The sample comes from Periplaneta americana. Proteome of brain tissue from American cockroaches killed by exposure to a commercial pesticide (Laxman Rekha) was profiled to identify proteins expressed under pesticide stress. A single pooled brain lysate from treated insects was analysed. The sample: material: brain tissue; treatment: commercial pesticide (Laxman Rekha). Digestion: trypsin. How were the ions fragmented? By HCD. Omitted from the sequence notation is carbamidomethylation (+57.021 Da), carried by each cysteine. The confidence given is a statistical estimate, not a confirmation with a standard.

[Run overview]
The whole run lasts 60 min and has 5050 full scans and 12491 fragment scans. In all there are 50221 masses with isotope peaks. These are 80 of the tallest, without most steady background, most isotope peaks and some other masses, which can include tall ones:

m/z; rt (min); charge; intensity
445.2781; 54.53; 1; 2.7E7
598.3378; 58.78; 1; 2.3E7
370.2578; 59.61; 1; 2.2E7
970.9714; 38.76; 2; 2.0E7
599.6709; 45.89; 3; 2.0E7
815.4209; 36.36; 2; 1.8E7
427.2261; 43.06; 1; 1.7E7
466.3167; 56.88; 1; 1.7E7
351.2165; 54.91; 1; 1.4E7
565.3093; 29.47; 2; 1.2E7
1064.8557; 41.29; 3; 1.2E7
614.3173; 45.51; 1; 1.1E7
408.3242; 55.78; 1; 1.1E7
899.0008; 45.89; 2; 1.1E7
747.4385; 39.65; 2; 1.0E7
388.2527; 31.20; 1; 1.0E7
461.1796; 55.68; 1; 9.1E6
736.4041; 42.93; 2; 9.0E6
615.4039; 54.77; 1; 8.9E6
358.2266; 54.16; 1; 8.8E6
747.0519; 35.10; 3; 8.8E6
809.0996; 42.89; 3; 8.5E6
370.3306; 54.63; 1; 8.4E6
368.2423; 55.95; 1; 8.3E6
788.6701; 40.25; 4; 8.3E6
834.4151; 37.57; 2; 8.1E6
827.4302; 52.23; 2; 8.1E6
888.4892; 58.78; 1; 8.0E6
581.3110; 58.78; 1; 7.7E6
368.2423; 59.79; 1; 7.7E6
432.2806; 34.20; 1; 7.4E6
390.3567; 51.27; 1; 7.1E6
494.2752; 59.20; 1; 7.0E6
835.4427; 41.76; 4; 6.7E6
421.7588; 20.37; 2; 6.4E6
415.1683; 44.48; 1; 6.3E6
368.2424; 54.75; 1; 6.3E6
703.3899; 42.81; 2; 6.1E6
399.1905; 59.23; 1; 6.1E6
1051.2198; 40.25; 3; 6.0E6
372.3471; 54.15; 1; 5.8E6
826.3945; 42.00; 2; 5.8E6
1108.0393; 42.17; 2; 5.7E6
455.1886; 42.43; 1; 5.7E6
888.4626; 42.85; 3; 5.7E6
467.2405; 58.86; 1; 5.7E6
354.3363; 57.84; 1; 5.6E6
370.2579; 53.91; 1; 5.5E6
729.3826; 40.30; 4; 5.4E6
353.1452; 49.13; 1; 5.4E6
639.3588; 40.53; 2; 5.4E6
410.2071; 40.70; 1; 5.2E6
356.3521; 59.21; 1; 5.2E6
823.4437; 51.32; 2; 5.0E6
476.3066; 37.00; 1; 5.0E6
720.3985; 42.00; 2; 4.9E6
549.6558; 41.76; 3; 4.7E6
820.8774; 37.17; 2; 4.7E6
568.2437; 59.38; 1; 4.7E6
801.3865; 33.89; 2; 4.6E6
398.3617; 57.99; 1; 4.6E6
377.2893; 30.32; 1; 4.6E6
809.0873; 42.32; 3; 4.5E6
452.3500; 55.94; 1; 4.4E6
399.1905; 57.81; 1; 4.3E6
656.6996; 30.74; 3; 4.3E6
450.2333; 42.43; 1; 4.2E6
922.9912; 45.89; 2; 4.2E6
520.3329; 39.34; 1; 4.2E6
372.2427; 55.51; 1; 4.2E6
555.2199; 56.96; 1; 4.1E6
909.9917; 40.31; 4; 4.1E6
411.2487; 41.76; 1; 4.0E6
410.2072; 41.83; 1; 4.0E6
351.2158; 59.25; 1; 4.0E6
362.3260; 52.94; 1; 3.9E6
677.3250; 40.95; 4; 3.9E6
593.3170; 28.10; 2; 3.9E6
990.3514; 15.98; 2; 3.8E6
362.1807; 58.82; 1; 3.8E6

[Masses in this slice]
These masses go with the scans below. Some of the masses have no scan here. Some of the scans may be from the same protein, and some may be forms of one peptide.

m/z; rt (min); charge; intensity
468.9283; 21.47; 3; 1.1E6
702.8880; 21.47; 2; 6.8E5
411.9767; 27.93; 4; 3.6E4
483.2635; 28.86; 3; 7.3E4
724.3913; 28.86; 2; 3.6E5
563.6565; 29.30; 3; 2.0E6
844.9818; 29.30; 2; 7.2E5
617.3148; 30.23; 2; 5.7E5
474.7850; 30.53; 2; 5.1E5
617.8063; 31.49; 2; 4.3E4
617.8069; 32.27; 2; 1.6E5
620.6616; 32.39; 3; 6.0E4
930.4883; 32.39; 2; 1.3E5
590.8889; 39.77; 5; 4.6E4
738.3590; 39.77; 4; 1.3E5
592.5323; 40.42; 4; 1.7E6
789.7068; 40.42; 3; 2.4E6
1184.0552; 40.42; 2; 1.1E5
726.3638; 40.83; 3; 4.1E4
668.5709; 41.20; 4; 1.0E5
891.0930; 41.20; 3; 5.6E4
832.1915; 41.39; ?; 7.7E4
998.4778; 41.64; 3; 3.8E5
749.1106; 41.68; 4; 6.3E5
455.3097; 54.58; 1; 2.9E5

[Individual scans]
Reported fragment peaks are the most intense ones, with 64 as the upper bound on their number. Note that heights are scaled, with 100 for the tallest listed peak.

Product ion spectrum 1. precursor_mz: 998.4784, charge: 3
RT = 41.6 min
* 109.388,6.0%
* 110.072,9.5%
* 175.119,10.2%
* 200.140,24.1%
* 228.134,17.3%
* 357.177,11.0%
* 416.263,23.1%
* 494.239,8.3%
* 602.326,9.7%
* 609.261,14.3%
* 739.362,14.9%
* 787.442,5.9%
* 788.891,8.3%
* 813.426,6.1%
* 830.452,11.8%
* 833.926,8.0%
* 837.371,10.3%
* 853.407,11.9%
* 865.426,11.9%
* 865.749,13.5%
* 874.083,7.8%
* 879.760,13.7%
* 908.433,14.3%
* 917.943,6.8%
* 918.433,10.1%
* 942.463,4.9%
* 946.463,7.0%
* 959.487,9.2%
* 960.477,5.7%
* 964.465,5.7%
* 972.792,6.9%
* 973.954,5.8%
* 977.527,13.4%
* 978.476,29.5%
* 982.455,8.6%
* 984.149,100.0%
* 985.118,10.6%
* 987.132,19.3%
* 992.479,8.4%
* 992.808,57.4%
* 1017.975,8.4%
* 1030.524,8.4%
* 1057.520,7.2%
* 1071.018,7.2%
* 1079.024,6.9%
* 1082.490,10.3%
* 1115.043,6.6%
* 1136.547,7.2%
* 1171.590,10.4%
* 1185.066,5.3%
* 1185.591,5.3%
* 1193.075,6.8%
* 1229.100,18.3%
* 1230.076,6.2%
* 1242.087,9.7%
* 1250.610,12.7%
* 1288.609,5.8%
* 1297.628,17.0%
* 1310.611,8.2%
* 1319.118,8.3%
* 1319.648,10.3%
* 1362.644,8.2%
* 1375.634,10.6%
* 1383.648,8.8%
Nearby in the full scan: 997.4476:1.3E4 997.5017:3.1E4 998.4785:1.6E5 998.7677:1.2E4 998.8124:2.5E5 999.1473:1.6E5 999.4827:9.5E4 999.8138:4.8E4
Assignment: NLEHDLDNLREQVEEEAEGK(+43.01)ADIQR
Probability correct: 0.90
What each peak is: 110.072 [immonium H], 175.119 [y1+], 200.140 [a2+], 228.134 [b2+], 357.177 [b3+], 416.263 [y3+], 494.239 [b4+], 602.326 [y5+], 609.261 [b5+], 739.362 [b12++], 788.891 [b13++], 813.426 [y7-NH3+], 830.452 [y7+], 837.371 [b7+], 853.407 [b14++], 879.760 [y22+++], 917.943 [b15++], 942.463 [y8-NH3+], 959.487 [y8+], 973.954 [b16-NH3++], 982.455 [b16++], 992.479 [parent-H2O+++], 992.808 [parent-NH3+++], 1017.975 [b17++], 1030.524 [y9+], 1079.024 [y18++], 1082.490 [b18++], 1136.547 [y19++], 1193.075 [y20++], 1242.087 [y21-NH3++], 1250.610 [y21++], 1288.609 [y11+], 1310.611 [y22-NH3++], 1319.118 [y22++], 1383.648 [y23++]

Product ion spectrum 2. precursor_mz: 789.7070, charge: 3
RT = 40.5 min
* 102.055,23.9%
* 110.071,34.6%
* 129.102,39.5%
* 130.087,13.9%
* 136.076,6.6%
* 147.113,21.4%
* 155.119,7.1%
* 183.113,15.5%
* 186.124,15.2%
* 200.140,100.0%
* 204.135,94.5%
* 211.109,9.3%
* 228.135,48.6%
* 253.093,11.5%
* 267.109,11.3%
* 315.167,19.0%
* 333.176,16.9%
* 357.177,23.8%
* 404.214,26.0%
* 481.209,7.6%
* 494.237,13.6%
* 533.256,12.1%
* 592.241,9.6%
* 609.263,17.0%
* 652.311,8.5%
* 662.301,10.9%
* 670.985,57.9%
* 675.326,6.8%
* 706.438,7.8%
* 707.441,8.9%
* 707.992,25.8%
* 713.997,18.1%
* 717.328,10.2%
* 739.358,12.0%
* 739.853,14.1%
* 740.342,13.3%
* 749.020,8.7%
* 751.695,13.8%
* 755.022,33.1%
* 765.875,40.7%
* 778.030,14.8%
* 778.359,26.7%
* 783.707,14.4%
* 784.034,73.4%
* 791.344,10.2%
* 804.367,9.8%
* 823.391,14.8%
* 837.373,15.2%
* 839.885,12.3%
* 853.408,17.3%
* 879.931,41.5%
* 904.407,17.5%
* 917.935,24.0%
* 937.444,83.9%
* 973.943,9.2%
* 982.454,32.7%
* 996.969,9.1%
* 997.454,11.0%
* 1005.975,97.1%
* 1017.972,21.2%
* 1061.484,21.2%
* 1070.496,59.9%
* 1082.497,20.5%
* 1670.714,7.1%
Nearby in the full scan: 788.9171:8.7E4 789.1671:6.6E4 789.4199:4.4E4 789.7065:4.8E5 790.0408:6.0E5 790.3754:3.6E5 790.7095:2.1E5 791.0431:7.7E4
Against scan 1, this peptide measures about 626.31 Da lighter. Recurring here: scan 1's b5+, b7+, b12++, b14++, b15++, b16++, b17++ and b18++. Shifted by that mass, divided by the ion's charge: that scan's y7+ to 204.135 (y2+ here), y8+ to 333.176 (y3+ here), y9+ to 404.214 (y4+ here), y11+ to 662.301 (y6+ here), y18++ to 765.875 (y13++ here).
Assignment: NLEHDLDNLREQVEEEAEGK
Probability correct: 0.99
What each peak is: 102.055 [immonium E], 110.071 [immonium H], 129.102 [y1-H2O+], 130.087 [y1-NH3+], 147.113 [y1+], 186.124 [y2-H2O+], 200.140 [a2+], 204.135 [y2+], 211.109 [b2-NH3+], 228.135 [b2+], 253.093 [HD internal], 267.109 [EH internal], 315.167 [y3-H2O+], 333.176 [y3+], 357.177 [b3+], 404.214 [y4+], 494.237 [b4+], 533.256 [y5+], 592.241 [b5-NH3+], 609.263 [b5+], 652.311 [y11++], 662.301 [y6+], 670.985 [y17+++], 675.326 [b11++], 713.997 [y18+++], 739.358 [b12++], 739.853 [b12++ M+1], 751.695 [y19+++], 765.875 [y13++], 783.707 [parent-H2O+++], 784.034 [parent-NH3+++], 791.344 [y7+], 823.391 [y14++], 837.373 [b7+], 853.408 [b14++], 879.931 [y15++], 917.935 [b15++], 937.444 [y16++], 973.943 [b16-NH3++], 982.454 [b16++], 996.969 [y17-H2O++], 997.454 [y17-NH3++], 1005.975 [y17++], 1017.972 [b17++], 1061.484 [y18-H2O++], 1070.496 [y18++], 1082.497 [b18++]

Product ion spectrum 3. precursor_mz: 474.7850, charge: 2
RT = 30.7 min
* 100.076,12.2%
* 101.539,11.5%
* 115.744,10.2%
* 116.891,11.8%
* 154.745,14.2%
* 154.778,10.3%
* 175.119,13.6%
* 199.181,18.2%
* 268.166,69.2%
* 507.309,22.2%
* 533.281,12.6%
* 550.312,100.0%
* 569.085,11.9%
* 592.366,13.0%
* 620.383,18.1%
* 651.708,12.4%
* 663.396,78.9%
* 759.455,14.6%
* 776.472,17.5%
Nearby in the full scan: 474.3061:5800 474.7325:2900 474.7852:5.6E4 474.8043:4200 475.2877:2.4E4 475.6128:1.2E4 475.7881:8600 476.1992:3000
Assignment: ATLLGK(+43.01)FR
Probability correct: 0.85
What each peak is: 175.119 [y1+], 268.166 [b3-H2O+], 533.281 [y4-NH3+], 550.312 [y4+], 663.396 [y5+], 759.455 [y6-NH3+], 776.472 [y6+]

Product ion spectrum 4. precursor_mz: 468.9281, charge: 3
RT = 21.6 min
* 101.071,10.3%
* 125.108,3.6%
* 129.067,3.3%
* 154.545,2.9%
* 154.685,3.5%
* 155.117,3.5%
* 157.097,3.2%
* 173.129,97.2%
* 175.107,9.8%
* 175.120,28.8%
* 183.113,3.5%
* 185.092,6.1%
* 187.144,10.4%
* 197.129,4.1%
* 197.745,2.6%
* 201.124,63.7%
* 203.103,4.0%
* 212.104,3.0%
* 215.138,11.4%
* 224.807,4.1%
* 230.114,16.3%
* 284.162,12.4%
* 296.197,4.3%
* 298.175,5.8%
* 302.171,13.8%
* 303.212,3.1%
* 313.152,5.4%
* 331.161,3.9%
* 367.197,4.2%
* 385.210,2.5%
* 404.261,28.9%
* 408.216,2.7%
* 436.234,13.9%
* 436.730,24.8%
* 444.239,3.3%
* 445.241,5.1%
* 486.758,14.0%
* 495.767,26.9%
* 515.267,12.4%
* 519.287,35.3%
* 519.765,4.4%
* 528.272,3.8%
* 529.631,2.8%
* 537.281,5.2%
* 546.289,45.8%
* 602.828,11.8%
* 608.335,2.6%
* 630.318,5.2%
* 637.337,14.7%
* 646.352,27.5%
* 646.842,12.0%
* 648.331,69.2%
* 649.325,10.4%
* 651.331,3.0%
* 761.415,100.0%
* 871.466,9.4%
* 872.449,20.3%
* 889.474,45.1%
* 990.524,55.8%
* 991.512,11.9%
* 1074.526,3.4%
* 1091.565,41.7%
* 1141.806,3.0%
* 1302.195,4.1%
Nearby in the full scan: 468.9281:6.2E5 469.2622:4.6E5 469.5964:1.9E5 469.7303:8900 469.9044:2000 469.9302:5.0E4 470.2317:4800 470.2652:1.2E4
Assignment: ISLTTQLEDTKR
Probability correct: 0.99
What each peak is: 101.071 [immonium Q], 173.129 [a2+], 175.107 [TT-CO internal], 175.120 [y1+], 183.113 [b2-H2O+], 185.092 [TT-H2O internal], 187.144 [LT-CO internal], 197.129 [LT-H2O internal], 201.124 [b2+], 203.103 [TT internal], 212.104 [TQ-H2O internal], 215.138 [LT internal], 230.114 [TQ internal], 284.162 [SLT-H2O internal], 296.197 [b3-H2O+], 302.171 [SLT internal], 303.212 [y2+], 313.152 [TTQ-H2O internal], 331.161 [TTQ internal], 404.261 [y3+], 436.234 [y7-H2O++], 436.730 [y7-NH3++], 445.241 [y7++], 486.758 [y8-H2O++], 495.767 [y8++], 519.287 [y4+], 537.281 [y9-H2O++], 546.289 [y9++], 602.828 [y10++], 630.318 [y5-H2O+], 637.337 [y11-H2O++], 646.352 [y11++], 648.331 [y5+], 761.415 [y6+], 871.466 [y7-H2O+], 872.449 [y7-NH3+], 889.474 [y7+], 990.524 [y8+], 1091.565 [y9+]

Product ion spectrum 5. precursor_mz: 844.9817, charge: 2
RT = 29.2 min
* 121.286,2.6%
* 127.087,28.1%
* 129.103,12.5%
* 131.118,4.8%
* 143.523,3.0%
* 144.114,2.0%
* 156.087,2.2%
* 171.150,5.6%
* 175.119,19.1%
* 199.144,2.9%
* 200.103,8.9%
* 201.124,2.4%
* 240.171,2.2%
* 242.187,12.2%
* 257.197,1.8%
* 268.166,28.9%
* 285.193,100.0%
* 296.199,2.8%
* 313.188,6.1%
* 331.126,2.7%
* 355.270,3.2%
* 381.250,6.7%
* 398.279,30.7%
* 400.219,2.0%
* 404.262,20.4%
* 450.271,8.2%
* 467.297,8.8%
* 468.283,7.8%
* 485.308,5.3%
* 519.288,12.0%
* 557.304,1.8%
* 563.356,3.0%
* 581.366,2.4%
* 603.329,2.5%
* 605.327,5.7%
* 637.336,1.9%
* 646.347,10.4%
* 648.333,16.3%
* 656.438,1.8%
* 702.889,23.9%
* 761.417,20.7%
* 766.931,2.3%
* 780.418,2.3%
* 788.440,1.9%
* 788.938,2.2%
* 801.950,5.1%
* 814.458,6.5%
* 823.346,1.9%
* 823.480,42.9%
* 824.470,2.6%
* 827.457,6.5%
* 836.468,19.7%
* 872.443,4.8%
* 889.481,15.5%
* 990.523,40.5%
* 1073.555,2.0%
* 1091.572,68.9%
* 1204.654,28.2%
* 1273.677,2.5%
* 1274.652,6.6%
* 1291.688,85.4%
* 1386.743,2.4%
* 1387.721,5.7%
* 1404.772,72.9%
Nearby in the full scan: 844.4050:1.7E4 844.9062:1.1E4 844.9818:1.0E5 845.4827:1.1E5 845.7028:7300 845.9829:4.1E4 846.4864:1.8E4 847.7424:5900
Against scan 4, the neutral mass is about 284.19 Da heavier. The peaks in common include that scan's y3+, y4+, y5+, y6+, y7+, y8+, y9+ and y11++. Shifted by that mass: scan 4's b2+ to 485.308 (b4+ here).
Assignment: LK(+43.01)ISLTTQLEDTKR
Probability correct: 0.90
What each peak is: 175.119 [y1+], 201.124 [IS internal], 257.197 [a2+], 268.166 [b2-NH3+], 285.193 [b2+], 381.250 [b3-NH3+], 398.279 [b3+], 404.262 [y3+], 467.297 [b4-H2O+], 468.283 [b4-NH3+], 485.308 [b4+], 519.288 [y4+], 581.366 [b5-NH3+], 637.336 [y11-H2O++], 646.347 [y11++], 648.333 [y5+], 702.889 [y12++], 761.417 [y6+], 788.440 [y13++], 788.938 [y13++ M+1], 836.468 [parent-NH3++], 872.443 [y7-NH3+], 889.481 [y7+], 990.523 [y8+], 1073.555 [y9-H2O+], 1091.572 [y9+], 1204.654 [y10+], 1273.677 [y11-H2O+], 1274.652 [y11-NH3+], 1291.688 [y11+], 1386.743 [b12+], 1404.772 [y12+]

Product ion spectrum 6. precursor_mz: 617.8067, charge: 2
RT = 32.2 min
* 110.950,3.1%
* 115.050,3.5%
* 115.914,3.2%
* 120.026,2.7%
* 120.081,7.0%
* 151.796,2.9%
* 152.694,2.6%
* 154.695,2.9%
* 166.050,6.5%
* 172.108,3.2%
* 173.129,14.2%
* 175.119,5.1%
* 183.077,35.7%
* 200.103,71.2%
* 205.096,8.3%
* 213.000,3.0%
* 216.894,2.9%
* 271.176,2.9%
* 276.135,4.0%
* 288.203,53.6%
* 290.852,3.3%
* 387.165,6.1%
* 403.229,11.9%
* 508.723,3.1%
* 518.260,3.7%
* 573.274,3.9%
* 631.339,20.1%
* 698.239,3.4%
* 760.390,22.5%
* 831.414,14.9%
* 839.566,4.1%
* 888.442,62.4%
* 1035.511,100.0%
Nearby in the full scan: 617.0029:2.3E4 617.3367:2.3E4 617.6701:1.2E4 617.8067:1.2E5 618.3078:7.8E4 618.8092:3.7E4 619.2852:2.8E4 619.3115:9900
Assignment: AQFGAELN(+0.98)DLR
Probability correct: 0.98
What each peak is: 120.081 [immonium F], 172.108 [a2+], 175.119 [y1+], 183.077 [b2-NH3+], 200.103 [b2+], 205.096 [FG internal], 271.176 [y2-NH3+], 276.135 [QF internal], 288.203 [y2+], 387.165 [b4-NH3+], 403.229 [y3+], 518.260 [y4+], 631.339 [y5+], 760.390 [y6+], 831.414 [y7+], 888.442 [y8+], 1035.511 [y9+]

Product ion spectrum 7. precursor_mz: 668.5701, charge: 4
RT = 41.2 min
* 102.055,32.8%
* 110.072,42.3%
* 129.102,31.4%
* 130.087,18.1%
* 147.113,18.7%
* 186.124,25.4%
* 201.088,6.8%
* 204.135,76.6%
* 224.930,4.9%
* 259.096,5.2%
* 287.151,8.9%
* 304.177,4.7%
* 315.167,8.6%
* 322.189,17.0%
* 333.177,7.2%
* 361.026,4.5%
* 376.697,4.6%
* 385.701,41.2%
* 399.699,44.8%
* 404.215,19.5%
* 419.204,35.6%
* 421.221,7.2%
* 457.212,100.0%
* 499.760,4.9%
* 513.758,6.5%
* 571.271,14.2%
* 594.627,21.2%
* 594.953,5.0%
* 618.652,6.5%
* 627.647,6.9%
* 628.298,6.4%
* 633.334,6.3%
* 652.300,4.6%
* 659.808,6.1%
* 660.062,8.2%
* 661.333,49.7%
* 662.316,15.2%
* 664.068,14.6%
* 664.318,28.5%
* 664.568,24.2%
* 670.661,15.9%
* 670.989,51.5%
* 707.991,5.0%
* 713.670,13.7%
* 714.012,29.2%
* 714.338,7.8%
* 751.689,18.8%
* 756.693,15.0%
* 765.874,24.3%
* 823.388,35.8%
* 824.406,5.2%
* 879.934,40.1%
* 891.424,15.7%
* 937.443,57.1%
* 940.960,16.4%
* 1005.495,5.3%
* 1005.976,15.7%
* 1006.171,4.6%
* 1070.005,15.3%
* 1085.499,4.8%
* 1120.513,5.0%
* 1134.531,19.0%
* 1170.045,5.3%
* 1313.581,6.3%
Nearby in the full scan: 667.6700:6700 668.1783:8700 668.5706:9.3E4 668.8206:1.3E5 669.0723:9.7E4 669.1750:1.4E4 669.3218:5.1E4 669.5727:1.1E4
Against scan 2, this peptide measures about 304.15 Da heavier. The peaks in common include scan 2's y4+, y13++, y14++, y15++, y16++, y17++, y17+++ and y19+++. Shifted by that mass, divided by the ion's charge: that scan's b3+ to 661.333 (b5+ here), b12++ to 891.424 (b14++ here), b14++ to 1005.495 (b16++ here), b15++ to 1070.005 (b17++ here), b16++ to 1134.531 (b18++ here).
Assignment: FRN(+0.98)LEHDLDNLREQVEEEAEGK
Probability correct: 0.99
What each peak is: 102.055 [immonium E], 110.072 [immonium H], 129.102 [y1-H2O+], 130.087 [y1-NH3+], 147.113 [y1+], 186.124 [y2-H2O+], 201.088 [EA internal], 204.135 [y2+], 287.151 [b2-NH3+], 304.177 [b2+], 315.167 [y3-H2O+], 333.177 [y3+], 399.699 [b6++], 404.215 [y4+], 419.204 [b3+], 457.212 [b7++], 513.758 [b8++], 571.271 [b9++], 594.627 [b14+++], 627.647 [b15+++], 628.298 [b10++], 633.334 [a5+], 661.333 [b5+], 664.068 [parent-H2O++++], 664.318 [parent-NH3++++], 664.568 [parent-NH3++++ M+1], 670.661 [b16+++], 670.989 [y17+++], 713.670 [b17+++], 751.689 [y19+++], 756.693 [b18+++], 765.874 [y13++], 823.388 [y14++], 879.934 [y15++], 891.424 [b14++], 937.443 [y16++], 940.960 [b15++], 1005.495 [b16++], 1005.976 [y17++], 1070.005 [b17++], 1134.531 [b18++], 1170.045 [b19++]

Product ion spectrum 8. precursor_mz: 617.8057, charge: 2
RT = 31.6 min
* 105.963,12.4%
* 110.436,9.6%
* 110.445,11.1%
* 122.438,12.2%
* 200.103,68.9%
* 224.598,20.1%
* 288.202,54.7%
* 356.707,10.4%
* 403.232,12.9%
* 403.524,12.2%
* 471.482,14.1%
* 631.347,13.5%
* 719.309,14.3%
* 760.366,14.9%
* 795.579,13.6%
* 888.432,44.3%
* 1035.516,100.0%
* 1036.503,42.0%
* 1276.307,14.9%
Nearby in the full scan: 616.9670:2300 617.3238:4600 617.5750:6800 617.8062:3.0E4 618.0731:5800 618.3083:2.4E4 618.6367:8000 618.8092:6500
Same precursor as scan 6. The peaks in common include that scan's b2+, y2+, y3+, y5+, y8+ and y9+.
Assignment: AQFGAELN(+0.98)DLR
Probability correct: 0.98
What each peak is: 200.103 [b2+], 288.202 [y2+], 403.232 [y3+], 631.347 [y5+], 888.432 [y8+], 1035.516 [y9+]

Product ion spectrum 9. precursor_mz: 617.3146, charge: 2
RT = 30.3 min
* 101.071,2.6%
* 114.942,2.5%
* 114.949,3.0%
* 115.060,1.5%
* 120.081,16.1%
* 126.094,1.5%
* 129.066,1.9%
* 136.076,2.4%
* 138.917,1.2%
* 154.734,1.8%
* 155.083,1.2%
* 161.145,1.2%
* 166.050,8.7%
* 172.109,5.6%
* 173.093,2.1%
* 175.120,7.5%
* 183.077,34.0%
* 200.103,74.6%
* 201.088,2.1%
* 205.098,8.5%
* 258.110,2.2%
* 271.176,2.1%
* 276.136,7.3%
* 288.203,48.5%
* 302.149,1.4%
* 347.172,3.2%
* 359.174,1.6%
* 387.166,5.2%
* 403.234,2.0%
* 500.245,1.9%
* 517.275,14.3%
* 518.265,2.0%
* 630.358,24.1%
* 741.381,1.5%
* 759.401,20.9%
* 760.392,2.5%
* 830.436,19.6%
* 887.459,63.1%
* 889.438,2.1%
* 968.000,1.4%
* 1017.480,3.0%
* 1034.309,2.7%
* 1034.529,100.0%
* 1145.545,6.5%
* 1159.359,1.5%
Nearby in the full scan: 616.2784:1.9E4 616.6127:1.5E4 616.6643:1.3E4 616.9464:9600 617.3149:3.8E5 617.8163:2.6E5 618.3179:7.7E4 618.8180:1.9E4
Against scan 8, the neutral mass is about 0.98 Da lighter. Shared peaks include that scan's b2+, y2+ and y3+. Shifted by that mass: that scan's y5+ to 630.358, y8+ to 887.459, y9+ to 1034.529.
Assignment: AQFGAELNDLR
Probability correct: 0.99
What each peak is: 101.071 [immonium Q], 120.081 [immonium F], 129.066 [GA internal], 172.109 [a2+], 173.093 [AE-CO internal], 175.120 [y1+], 183.077 [b2-NH3+], 200.103 [b2+], 201.088 [AE internal], 205.098 [FG internal], 258.110 [GAE internal], 271.176 [y2-NH3+], 276.136 [QF internal], 288.203 [y2+], 347.172 [b3+], 387.166 [b4-NH3+], 403.234 [y3+], 500.245 [y4-NH3+], 517.275 [y4+], 630.358 [y5+], 759.401 [y6+], 830.436 [y7+], 887.459 [y8+], 1034.529 [y9+]

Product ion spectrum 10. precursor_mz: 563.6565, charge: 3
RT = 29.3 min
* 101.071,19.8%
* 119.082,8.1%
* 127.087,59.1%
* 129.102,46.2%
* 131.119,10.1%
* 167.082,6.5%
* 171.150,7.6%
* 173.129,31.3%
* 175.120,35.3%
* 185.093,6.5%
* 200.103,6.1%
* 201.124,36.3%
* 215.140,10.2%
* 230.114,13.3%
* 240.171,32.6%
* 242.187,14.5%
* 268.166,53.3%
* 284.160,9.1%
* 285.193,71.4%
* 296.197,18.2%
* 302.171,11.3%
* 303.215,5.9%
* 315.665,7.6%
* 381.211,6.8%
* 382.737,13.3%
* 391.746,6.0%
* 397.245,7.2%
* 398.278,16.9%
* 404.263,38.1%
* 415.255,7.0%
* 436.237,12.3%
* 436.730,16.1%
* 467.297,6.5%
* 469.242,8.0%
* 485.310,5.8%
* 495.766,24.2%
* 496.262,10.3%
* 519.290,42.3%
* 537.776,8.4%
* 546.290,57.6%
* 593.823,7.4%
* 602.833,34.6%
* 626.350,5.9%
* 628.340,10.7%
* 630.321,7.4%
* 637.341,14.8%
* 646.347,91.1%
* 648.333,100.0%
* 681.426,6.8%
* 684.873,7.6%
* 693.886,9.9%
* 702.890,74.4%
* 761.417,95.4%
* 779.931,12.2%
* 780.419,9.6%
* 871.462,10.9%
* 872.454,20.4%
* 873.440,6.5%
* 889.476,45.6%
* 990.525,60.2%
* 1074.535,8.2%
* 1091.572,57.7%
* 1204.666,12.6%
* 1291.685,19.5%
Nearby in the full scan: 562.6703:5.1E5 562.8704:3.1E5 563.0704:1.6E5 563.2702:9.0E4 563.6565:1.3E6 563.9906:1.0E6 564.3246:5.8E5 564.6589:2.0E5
Same neutral mass as scan 5, at another charge and at about the same time. Recurring here: that scan's y6+, y7+, y8+, y9+, y10+, y11+, y11++ and y12++.
Assignment: LK(+43.01)ISLTTQLEDTKR
Probability correct: 0.80
Competing matches: (+43.01)-LKISLTTQLEDTKR, 0.10
The doubt is over which residue is modified.
What each peak is (best match): 101.071 [immonium Q], 173.129 [IS-CO internal], 175.120 [y1+], 201.124 [IS internal], 215.140 [LT internal], 230.114 [TQ internal], 268.166 [b2-NH3+], 284.160 [SLT-H2O internal], 285.193 [b2+], 302.171 [SLT internal], 303.215 [y2+], 315.665 [y5-H2O++], 381.211 [y6++], 391.746 [b7-H2O++], 398.278 [b3+], 404.263 [y3+], 415.255 [ISLT internal], 436.237 [y7-H2O++], 436.730 [y7-NH3++], 467.297 [b4-H2O+], 485.310 [b4+], 495.766 [y8++], 519.290 [y4+], 537.776 [y9-NH3++], 546.290 [y9++], 593.823 [y10-H2O++], 602.833 [y10++], 630.321 [y5-H2O+], 637.341 [y11-H2O++], 646.347 [y11++], 648.333 [y5+], 681.426 [b6-H2O+], 684.873 [b12-H2O++], 693.886 [b12++], 702.890 [y12++], 761.417 [y6+], 779.931 [y13-NH3++], 871.462 [y7-H2O+], 872.454 [y7-NH3+], 889.476 [y7+], 990.525 [y8+], 1091.572 [y9+], 1204.666 [y10+], 1291.685 [y11+]

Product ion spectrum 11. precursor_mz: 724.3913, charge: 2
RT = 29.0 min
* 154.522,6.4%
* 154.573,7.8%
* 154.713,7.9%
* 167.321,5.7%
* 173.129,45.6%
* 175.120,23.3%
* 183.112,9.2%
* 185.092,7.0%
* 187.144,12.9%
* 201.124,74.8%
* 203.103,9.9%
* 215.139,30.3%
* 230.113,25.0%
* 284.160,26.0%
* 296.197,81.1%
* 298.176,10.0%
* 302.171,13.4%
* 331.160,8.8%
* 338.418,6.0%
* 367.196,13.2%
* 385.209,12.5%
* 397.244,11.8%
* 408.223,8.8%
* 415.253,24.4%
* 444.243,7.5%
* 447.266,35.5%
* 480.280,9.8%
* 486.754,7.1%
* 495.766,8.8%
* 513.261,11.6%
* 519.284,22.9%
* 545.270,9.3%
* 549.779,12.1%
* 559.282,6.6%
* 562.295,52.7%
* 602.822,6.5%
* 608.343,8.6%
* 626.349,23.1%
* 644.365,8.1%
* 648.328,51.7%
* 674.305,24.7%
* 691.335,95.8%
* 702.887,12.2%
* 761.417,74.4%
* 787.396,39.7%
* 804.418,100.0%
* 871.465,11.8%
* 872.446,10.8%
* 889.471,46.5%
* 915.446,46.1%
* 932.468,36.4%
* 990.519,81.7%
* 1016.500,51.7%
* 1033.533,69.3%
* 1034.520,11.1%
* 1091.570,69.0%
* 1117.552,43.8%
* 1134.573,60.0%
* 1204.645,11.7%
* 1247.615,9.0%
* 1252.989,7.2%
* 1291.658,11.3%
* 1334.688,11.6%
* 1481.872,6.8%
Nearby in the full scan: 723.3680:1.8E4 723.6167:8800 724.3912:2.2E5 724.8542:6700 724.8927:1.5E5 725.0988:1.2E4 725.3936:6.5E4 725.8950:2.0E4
Against scan 4, this peptide measures about 43.01 Da heavier. The peaks in common include scan 4's b2+ and y1+. Shifted by that mass: scan 4's y3+ to 447.266, y4+ to 562.295, y5+ to 691.335, y6+ to 804.418, y7+ to 932.468.
Assignment: ISLTTQLEDTK(+43.01)R
Probability correct: 0.90
What each peak is: 173.129 [a2+], 175.120 [y1+], 183.112 [b2-H2O+], 185.092 [TT-H2O internal], 187.144 [LT-CO internal], 201.124 [b2+], 203.103 [TT internal], 215.139 [LT internal], 230.113 [TQ internal], 284.160 [SLT-H2O internal], 296.197 [b3-H2O+], 302.171 [SLT internal], 331.160 [TTQ internal], 397.244 [b4-H2O+], 415.253 [b4+], 444.243 [LTTQ internal], 447.266 [y3+], 545.270 [y4-NH3+], 559.282 [y9-NH3++], 562.295 [y4+], 626.349 [b6-H2O+], 644.365 [b6+], 674.305 [y5-NH3+], 691.335 [y5+], 787.396 [y6-NH3+], 804.418 [y6+], 915.446 [y7-NH3+], 932.468 [y7+], 1016.500 [y8-NH3+], 1033.533 [y8+], 1117.552 [y9-NH3+], 1134.573 [y9+], 1334.688 [y11+]

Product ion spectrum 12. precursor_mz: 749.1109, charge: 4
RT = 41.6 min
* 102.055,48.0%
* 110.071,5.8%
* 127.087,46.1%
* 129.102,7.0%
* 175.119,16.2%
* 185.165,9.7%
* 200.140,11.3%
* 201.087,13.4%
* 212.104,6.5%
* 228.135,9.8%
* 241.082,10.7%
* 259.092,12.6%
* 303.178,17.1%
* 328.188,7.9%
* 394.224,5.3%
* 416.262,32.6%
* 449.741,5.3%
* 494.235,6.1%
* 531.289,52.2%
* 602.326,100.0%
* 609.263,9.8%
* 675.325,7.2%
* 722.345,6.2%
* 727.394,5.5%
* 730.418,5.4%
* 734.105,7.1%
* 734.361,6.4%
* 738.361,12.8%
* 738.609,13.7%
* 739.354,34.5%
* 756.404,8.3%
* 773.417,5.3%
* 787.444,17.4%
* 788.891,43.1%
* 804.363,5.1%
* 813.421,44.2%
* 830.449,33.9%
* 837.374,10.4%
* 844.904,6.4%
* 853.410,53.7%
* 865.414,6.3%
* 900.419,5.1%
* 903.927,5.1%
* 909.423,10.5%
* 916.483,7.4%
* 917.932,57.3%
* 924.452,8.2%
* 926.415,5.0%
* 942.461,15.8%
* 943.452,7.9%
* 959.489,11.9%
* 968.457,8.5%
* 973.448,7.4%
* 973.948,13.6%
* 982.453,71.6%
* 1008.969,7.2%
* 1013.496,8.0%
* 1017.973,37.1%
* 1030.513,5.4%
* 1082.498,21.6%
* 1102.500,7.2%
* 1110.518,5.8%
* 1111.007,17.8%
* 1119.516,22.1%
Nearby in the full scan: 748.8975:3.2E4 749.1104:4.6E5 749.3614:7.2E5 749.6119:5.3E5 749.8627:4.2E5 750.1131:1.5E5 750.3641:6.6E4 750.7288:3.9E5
Same neutral mass as scan 1, at another charge and at about the same time. Shared peaks include scan 1's b16++, b17++, b18++, y1+, y3+, y5+, y7+ and y8+.
Assignment: NLEHDLDNLREQVEEEAEGK(+43.01)ADIQR
Probability correct: 0.90
What each peak is: 102.055 [immonium E], 110.071 [immonium H], 175.119 [y1+], 200.140 [a2+], 201.087 [EA internal], 228.135 [b2+], 241.082 [EE-H2O internal], 259.092 [EE internal], 303.178 [y2+], 416.262 [y3+], 494.235 [b4+], 531.289 [y4+], 602.326 [y5+], 609.263 [b5+], 675.325 [b11++], 722.345 [b6+], 739.354 [b12++], 756.404 [y6-NH3+], 788.891 [b13++], 813.421 [y7-NH3+], 830.449 [y7+], 837.374 [b7+], 844.904 [b14-NH3++], 853.410 [b14++], 909.423 [b15-NH3++], 917.932 [b15++], 942.461 [y8-NH3+], 959.489 [y8+], 973.448 [b16-H2O++], 973.948 [b16-NH3++], 982.453 [b16++], 1008.969 [b17-H2O++], 1013.496 [y9-NH3+], 1017.973 [b17++], 1082.498 [b18++], 1102.500 [b19-NH3++], 1111.007 [b19++]

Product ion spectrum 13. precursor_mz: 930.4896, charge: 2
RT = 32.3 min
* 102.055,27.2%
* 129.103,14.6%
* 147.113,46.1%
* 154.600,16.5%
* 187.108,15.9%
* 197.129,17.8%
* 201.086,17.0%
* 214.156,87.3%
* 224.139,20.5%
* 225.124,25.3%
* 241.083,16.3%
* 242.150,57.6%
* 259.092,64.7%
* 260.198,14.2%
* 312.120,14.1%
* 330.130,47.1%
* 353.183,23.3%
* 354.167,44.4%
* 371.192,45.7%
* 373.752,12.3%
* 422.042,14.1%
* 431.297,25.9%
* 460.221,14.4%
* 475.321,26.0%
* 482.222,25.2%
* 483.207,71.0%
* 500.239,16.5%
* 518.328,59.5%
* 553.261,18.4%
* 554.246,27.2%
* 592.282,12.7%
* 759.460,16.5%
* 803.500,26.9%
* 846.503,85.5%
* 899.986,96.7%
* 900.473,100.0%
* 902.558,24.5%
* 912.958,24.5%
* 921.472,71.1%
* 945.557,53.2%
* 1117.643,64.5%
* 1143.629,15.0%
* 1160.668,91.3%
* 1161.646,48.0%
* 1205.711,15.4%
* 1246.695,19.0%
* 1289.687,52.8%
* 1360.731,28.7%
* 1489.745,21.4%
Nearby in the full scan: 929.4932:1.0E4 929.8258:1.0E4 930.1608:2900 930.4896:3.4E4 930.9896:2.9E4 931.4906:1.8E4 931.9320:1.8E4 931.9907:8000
Assignment: QLEEAESQVSQLSK(+43.01)LK
Probability correct: 0.90
What each peak is: 102.055 [immonium E], 129.103 [y1-H2O+], 147.113 [y1+], 187.108 [VS internal], 201.086 [EA internal], 214.156 [a2+], 224.139 [b2-H2O+], 225.124 [b2-NH3+], 241.083 [EE-H2O internal], 242.150 [b2+], 259.092 [EE internal], 260.198 [y2+], 312.120 [EEA-H2O internal], 330.130 [EEA internal], 353.183 [b3-H2O+], 354.167 [b3-NH3+], 371.192 [b3+], 431.297 [y3+], 482.222 [b4-H2O+], 483.207 [b4-NH3+], 500.239 [b4+], 518.328 [y4+], 553.261 [b5-H2O+], 554.246 [b5-NH3+], 759.460 [y6+], 846.503 [y7+], 921.472 [parent-H2O++], 945.557 [y8+], 1143.629 [y10-NH3+], 1160.668 [y10+], 1289.687 [y11+], 1360.731 [y12+]

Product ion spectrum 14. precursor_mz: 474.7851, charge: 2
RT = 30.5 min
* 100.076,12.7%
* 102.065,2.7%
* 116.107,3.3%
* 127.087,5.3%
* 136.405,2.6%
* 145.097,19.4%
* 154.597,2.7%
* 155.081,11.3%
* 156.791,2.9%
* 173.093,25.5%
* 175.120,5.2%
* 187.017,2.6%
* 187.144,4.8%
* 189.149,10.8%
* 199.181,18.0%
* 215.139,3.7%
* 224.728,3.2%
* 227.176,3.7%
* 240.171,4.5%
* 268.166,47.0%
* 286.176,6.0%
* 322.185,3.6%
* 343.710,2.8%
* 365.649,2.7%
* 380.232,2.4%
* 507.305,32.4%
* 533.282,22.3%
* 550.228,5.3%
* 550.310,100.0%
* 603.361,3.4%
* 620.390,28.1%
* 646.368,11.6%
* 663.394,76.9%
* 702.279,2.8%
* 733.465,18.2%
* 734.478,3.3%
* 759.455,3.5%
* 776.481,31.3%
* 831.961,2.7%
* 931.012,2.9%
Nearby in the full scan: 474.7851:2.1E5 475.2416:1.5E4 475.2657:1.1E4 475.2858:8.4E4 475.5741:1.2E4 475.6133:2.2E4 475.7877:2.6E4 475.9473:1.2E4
The same precursor as scan 3 and at about the same time. Recurring here: scan 3's y1+, y4+, y5+ and y6+.
Assignment: ATLLGK(+43.01)FR
Probability correct: 0.90
What each peak is: 145.097 [a2+], 155.081 [b2-H2O+], 173.093 [b2+], 175.120 [y1+], 187.144 [TL-CO internal], 199.181 [LL-CO internal], 215.139 [TL internal], 227.176 [LL internal], 268.166 [b3-H2O+], 286.176 [b3+], 322.185 [y2+], 380.232 [y6-NH3++], 533.282 [y4-NH3+], 550.310 [y4+], 646.368 [y5-NH3+], 663.394 [y5+], 759.455 [y6-NH3+], 776.481 [y6+]

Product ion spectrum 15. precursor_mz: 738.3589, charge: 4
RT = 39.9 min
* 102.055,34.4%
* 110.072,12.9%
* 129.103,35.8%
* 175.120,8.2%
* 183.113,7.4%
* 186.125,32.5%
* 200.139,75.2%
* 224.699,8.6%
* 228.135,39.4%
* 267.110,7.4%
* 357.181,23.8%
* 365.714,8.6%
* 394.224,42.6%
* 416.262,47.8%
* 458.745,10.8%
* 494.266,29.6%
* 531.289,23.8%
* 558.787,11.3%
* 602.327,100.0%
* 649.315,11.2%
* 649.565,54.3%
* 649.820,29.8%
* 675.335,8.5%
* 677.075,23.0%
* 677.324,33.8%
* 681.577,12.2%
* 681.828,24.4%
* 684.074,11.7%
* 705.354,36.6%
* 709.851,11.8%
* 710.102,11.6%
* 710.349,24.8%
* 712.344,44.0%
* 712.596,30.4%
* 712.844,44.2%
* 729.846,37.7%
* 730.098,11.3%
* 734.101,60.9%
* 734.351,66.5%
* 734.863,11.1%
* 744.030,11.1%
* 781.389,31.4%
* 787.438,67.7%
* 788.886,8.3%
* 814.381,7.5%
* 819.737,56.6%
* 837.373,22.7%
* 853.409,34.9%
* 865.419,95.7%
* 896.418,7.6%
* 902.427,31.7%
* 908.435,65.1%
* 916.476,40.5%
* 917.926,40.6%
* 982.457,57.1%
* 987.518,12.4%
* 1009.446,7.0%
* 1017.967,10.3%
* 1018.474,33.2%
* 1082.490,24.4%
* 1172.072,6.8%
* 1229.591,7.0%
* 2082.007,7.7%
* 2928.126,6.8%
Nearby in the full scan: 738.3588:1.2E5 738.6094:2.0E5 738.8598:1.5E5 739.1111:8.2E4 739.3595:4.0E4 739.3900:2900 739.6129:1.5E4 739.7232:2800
Against scan 1, the neutral mass is about 43.01 Da lighter. Shared peaks include that scan's b14++, b15++, b16++, b17++, b18++, y1+, y3+ and y5+. Shifted by that mass, divided by the ion's charge: that scan's y7+ to 787.438, y8+ to 916.476, y9+ to 987.518, y22+++ to 865.419.
Assignment: NLEHDLDNLREQVEEEAEGKADIQR
Probability correct: 0.99
What each peak is: 102.055 [immonium E], 110.072 [immonium H], 175.120 [y1+], 186.125 [GK internal], 200.139 [a2+], 228.135 [b2+], 267.110 [EH internal], 357.181 [b3+], 365.714 [y6++], 394.224 [y7++], 416.262 [y3+], 458.745 [y8++], 494.266 [y9++], 531.289 [y4+], 558.787 [y10++], 602.327 [y5+], 649.315 [y22++++], 675.335 [b11++], 681.577 [y23++++], 681.828 [y23++++ M+1], 705.354 [y18+++], 709.851 [y24++++], 710.102 [y24++++ M+1], 710.349 [y24++++ M+2], 734.101 [parent-NH3++++], 734.351 [parent-NH3++++ M+1], 781.389 [y20+++], 787.438 [y7+], 788.886 [b13++], 819.737 [y21+++], 837.373 [b7+], 853.409 [b14++], 865.419 [y22+++], 908.435 [y23+++], 916.476 [y8+], 917.926 [b15++], 982.457 [b16++], 987.518 [y9+], 1009.446 [b17-NH3++], 1017.967 [b17++], 1082.490 [b18++]

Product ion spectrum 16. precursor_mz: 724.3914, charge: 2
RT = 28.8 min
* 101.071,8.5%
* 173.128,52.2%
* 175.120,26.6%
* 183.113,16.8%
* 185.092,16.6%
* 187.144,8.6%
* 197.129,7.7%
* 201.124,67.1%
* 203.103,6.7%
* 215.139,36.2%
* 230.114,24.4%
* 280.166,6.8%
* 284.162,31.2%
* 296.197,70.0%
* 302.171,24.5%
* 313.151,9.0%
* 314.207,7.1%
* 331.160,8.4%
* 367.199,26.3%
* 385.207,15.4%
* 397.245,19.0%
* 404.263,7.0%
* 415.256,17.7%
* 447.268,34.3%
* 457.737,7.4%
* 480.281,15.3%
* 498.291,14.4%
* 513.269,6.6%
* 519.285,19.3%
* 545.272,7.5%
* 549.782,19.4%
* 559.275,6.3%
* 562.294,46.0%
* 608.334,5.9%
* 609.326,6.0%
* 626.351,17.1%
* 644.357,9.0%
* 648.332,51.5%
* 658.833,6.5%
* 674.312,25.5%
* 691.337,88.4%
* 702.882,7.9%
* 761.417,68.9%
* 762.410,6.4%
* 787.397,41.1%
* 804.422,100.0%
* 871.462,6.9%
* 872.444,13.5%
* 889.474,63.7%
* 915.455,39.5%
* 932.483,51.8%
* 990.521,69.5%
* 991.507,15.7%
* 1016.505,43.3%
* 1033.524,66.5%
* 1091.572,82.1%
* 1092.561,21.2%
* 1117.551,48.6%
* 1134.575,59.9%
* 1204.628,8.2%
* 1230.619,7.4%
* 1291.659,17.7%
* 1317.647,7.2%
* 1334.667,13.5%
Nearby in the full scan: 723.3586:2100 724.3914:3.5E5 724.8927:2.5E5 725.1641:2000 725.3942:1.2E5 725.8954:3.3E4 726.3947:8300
Same precursor as scan 11 and at about the same time. Shared peaks include that scan's y1+, y3+, y4+, y5+, y6+, y7+, y8+ and y9+.
Assignment: ISLTTQLEDTK(+43.01)R
Probability correct: 0.90
What each peak is: 101.071 [immonium Q], 173.128 [a2+], 175.120 [y1+], 183.113 [b2-H2O+], 185.092 [TT-H2O internal], 187.144 [LT-CO internal], 197.129 [LT-H2O internal], 201.124 [b2+], 203.103 [TT internal], 215.139 [LT internal], 230.114 [TQ internal], 284.162 [SLT-H2O internal], 296.197 [b3-H2O+], 302.171 [SLT internal], 313.151 [TTQ-H2O internal], 314.207 [b3+], 331.160 [TTQ internal], 397.245 [b4-H2O+], 415.256 [b4+], 447.268 [y3+], 457.737 [y7-H2O++], 498.291 [b5-H2O+], 545.272 [y4-NH3+], 559.275 [y9-NH3++], 562.294 [y4+], 626.351 [b6-H2O+], 644.357 [b6+], 674.312 [y5-NH3+], 691.337 [y5+], 787.397 [y6-NH3+], 804.422 [y6+], 915.455 [y7-NH3+], 932.483 [y7+], 1016.505 [y8-NH3+], 1033.524 [y8+], 1117.551 [y9-NH3+], 1134.575 [y9+], 1230.619 [y10-NH3+]

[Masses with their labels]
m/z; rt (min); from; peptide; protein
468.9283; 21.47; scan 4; ISLTTQLEDTKR; Myosin heavy chain, muscle (A0ABQ8SHU0)
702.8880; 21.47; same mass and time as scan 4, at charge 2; ISLTTQLEDTKR; Myosin heavy chain, muscle (A0ABQ8SHU0)
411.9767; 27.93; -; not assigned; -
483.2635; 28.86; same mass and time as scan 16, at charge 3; ISLTTQLEDTK(+43.01)R; Myosin heavy chain, muscle (A0ABQ8SHU0)
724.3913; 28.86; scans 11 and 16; ISLTTQLEDTK(+43.01)R; Myosin heavy chain, muscle (A0ABQ8SHU0)
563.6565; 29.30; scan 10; LK(+43.01)ISLTTQLEDTKR (site uncertain); Myosin heavy chain, muscle (A0ABQ8SHU0)
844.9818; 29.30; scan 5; LK(+43.01)ISLTTQLEDTKR; Myosin heavy chain, muscle (A0ABQ8SHU0)
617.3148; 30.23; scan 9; AQFGAELNDLR; Myosin heavy chain, muscle (A0ABQ8SHU0)
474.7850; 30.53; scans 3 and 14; ATLLGK(+43.01)FR; Myosin heavy chain, muscle (A0ABQ8SHU0)
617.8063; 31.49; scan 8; AQFGAELN(+0.98)DLR; Myosin heavy chain, muscle (A0ABQ8SHU0)
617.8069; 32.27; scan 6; AQFGAELN(+0.98)DLR; Myosin heavy chain, muscle (A0ABQ8SHU0)
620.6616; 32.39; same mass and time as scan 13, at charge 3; QLEEAESQVSQLSK(+43.01)LK; Myosin heavy chain, muscle (A0ABQ8SHU0)
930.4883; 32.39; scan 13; QLEEAESQVSQLSK(+43.01)LK; Myosin heavy chain, muscle (A0ABQ8SHU0)
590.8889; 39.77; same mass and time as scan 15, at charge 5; NLEHDLDNLREQVEEEAEGKADIQR; Myosin heavy chain, muscle (A0ABQ8SHU0)
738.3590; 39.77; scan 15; NLEHDLDNLREQVEEEAEGKADIQR; Myosin heavy chain, muscle (A0ABQ8SHU0)
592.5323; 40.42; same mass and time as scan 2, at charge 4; NLEHDLDNLREQVEEEAEGK; Myosin heavy chain, muscle (A0ABQ8SHU0)
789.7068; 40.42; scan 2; NLEHDLDNLREQVEEEAEGK; Myosin heavy chain, muscle (A0ABQ8SHU0)
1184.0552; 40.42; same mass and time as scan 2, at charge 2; NLEHDLDNLREQVEEEAEGK; Myosin heavy chain, muscle (A0ABQ8SHU0)
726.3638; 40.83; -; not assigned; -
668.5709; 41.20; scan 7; FRN(+0.98)LEHDLDNLREQVEEEAEGK; Myosin heavy chain, muscle (A0ABQ8SHU0)
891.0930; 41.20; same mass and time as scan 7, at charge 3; FRN(+0.98)LEHDLDNLREQVEEEAEGK; Myosin heavy chain, muscle (A0ABQ8SHU0)
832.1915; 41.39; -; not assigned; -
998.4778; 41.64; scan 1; NLEHDLDNLREQVEEEAEGK(+43.01)ADIQR; Myosin heavy chain, muscle (A0ABQ8SHU0)
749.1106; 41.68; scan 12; NLEHDLDNLREQVEEEAEGK(+43.01)ADIQR; Myosin heavy chain, muscle (A0ABQ8SHU0)
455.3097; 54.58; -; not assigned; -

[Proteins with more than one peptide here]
- Scans 1, 2, 3, 4, 5, 6, 7, 8, 9, 10, 11, 12, 13, 14, 15 and 16: 8 peptides of Myosin heavy chain, muscle (ANN_16030, A0ABQ8SHU0). These scans cover residues 1906-1916, 1974-2001 and 2011-2043 of its 2648 residues.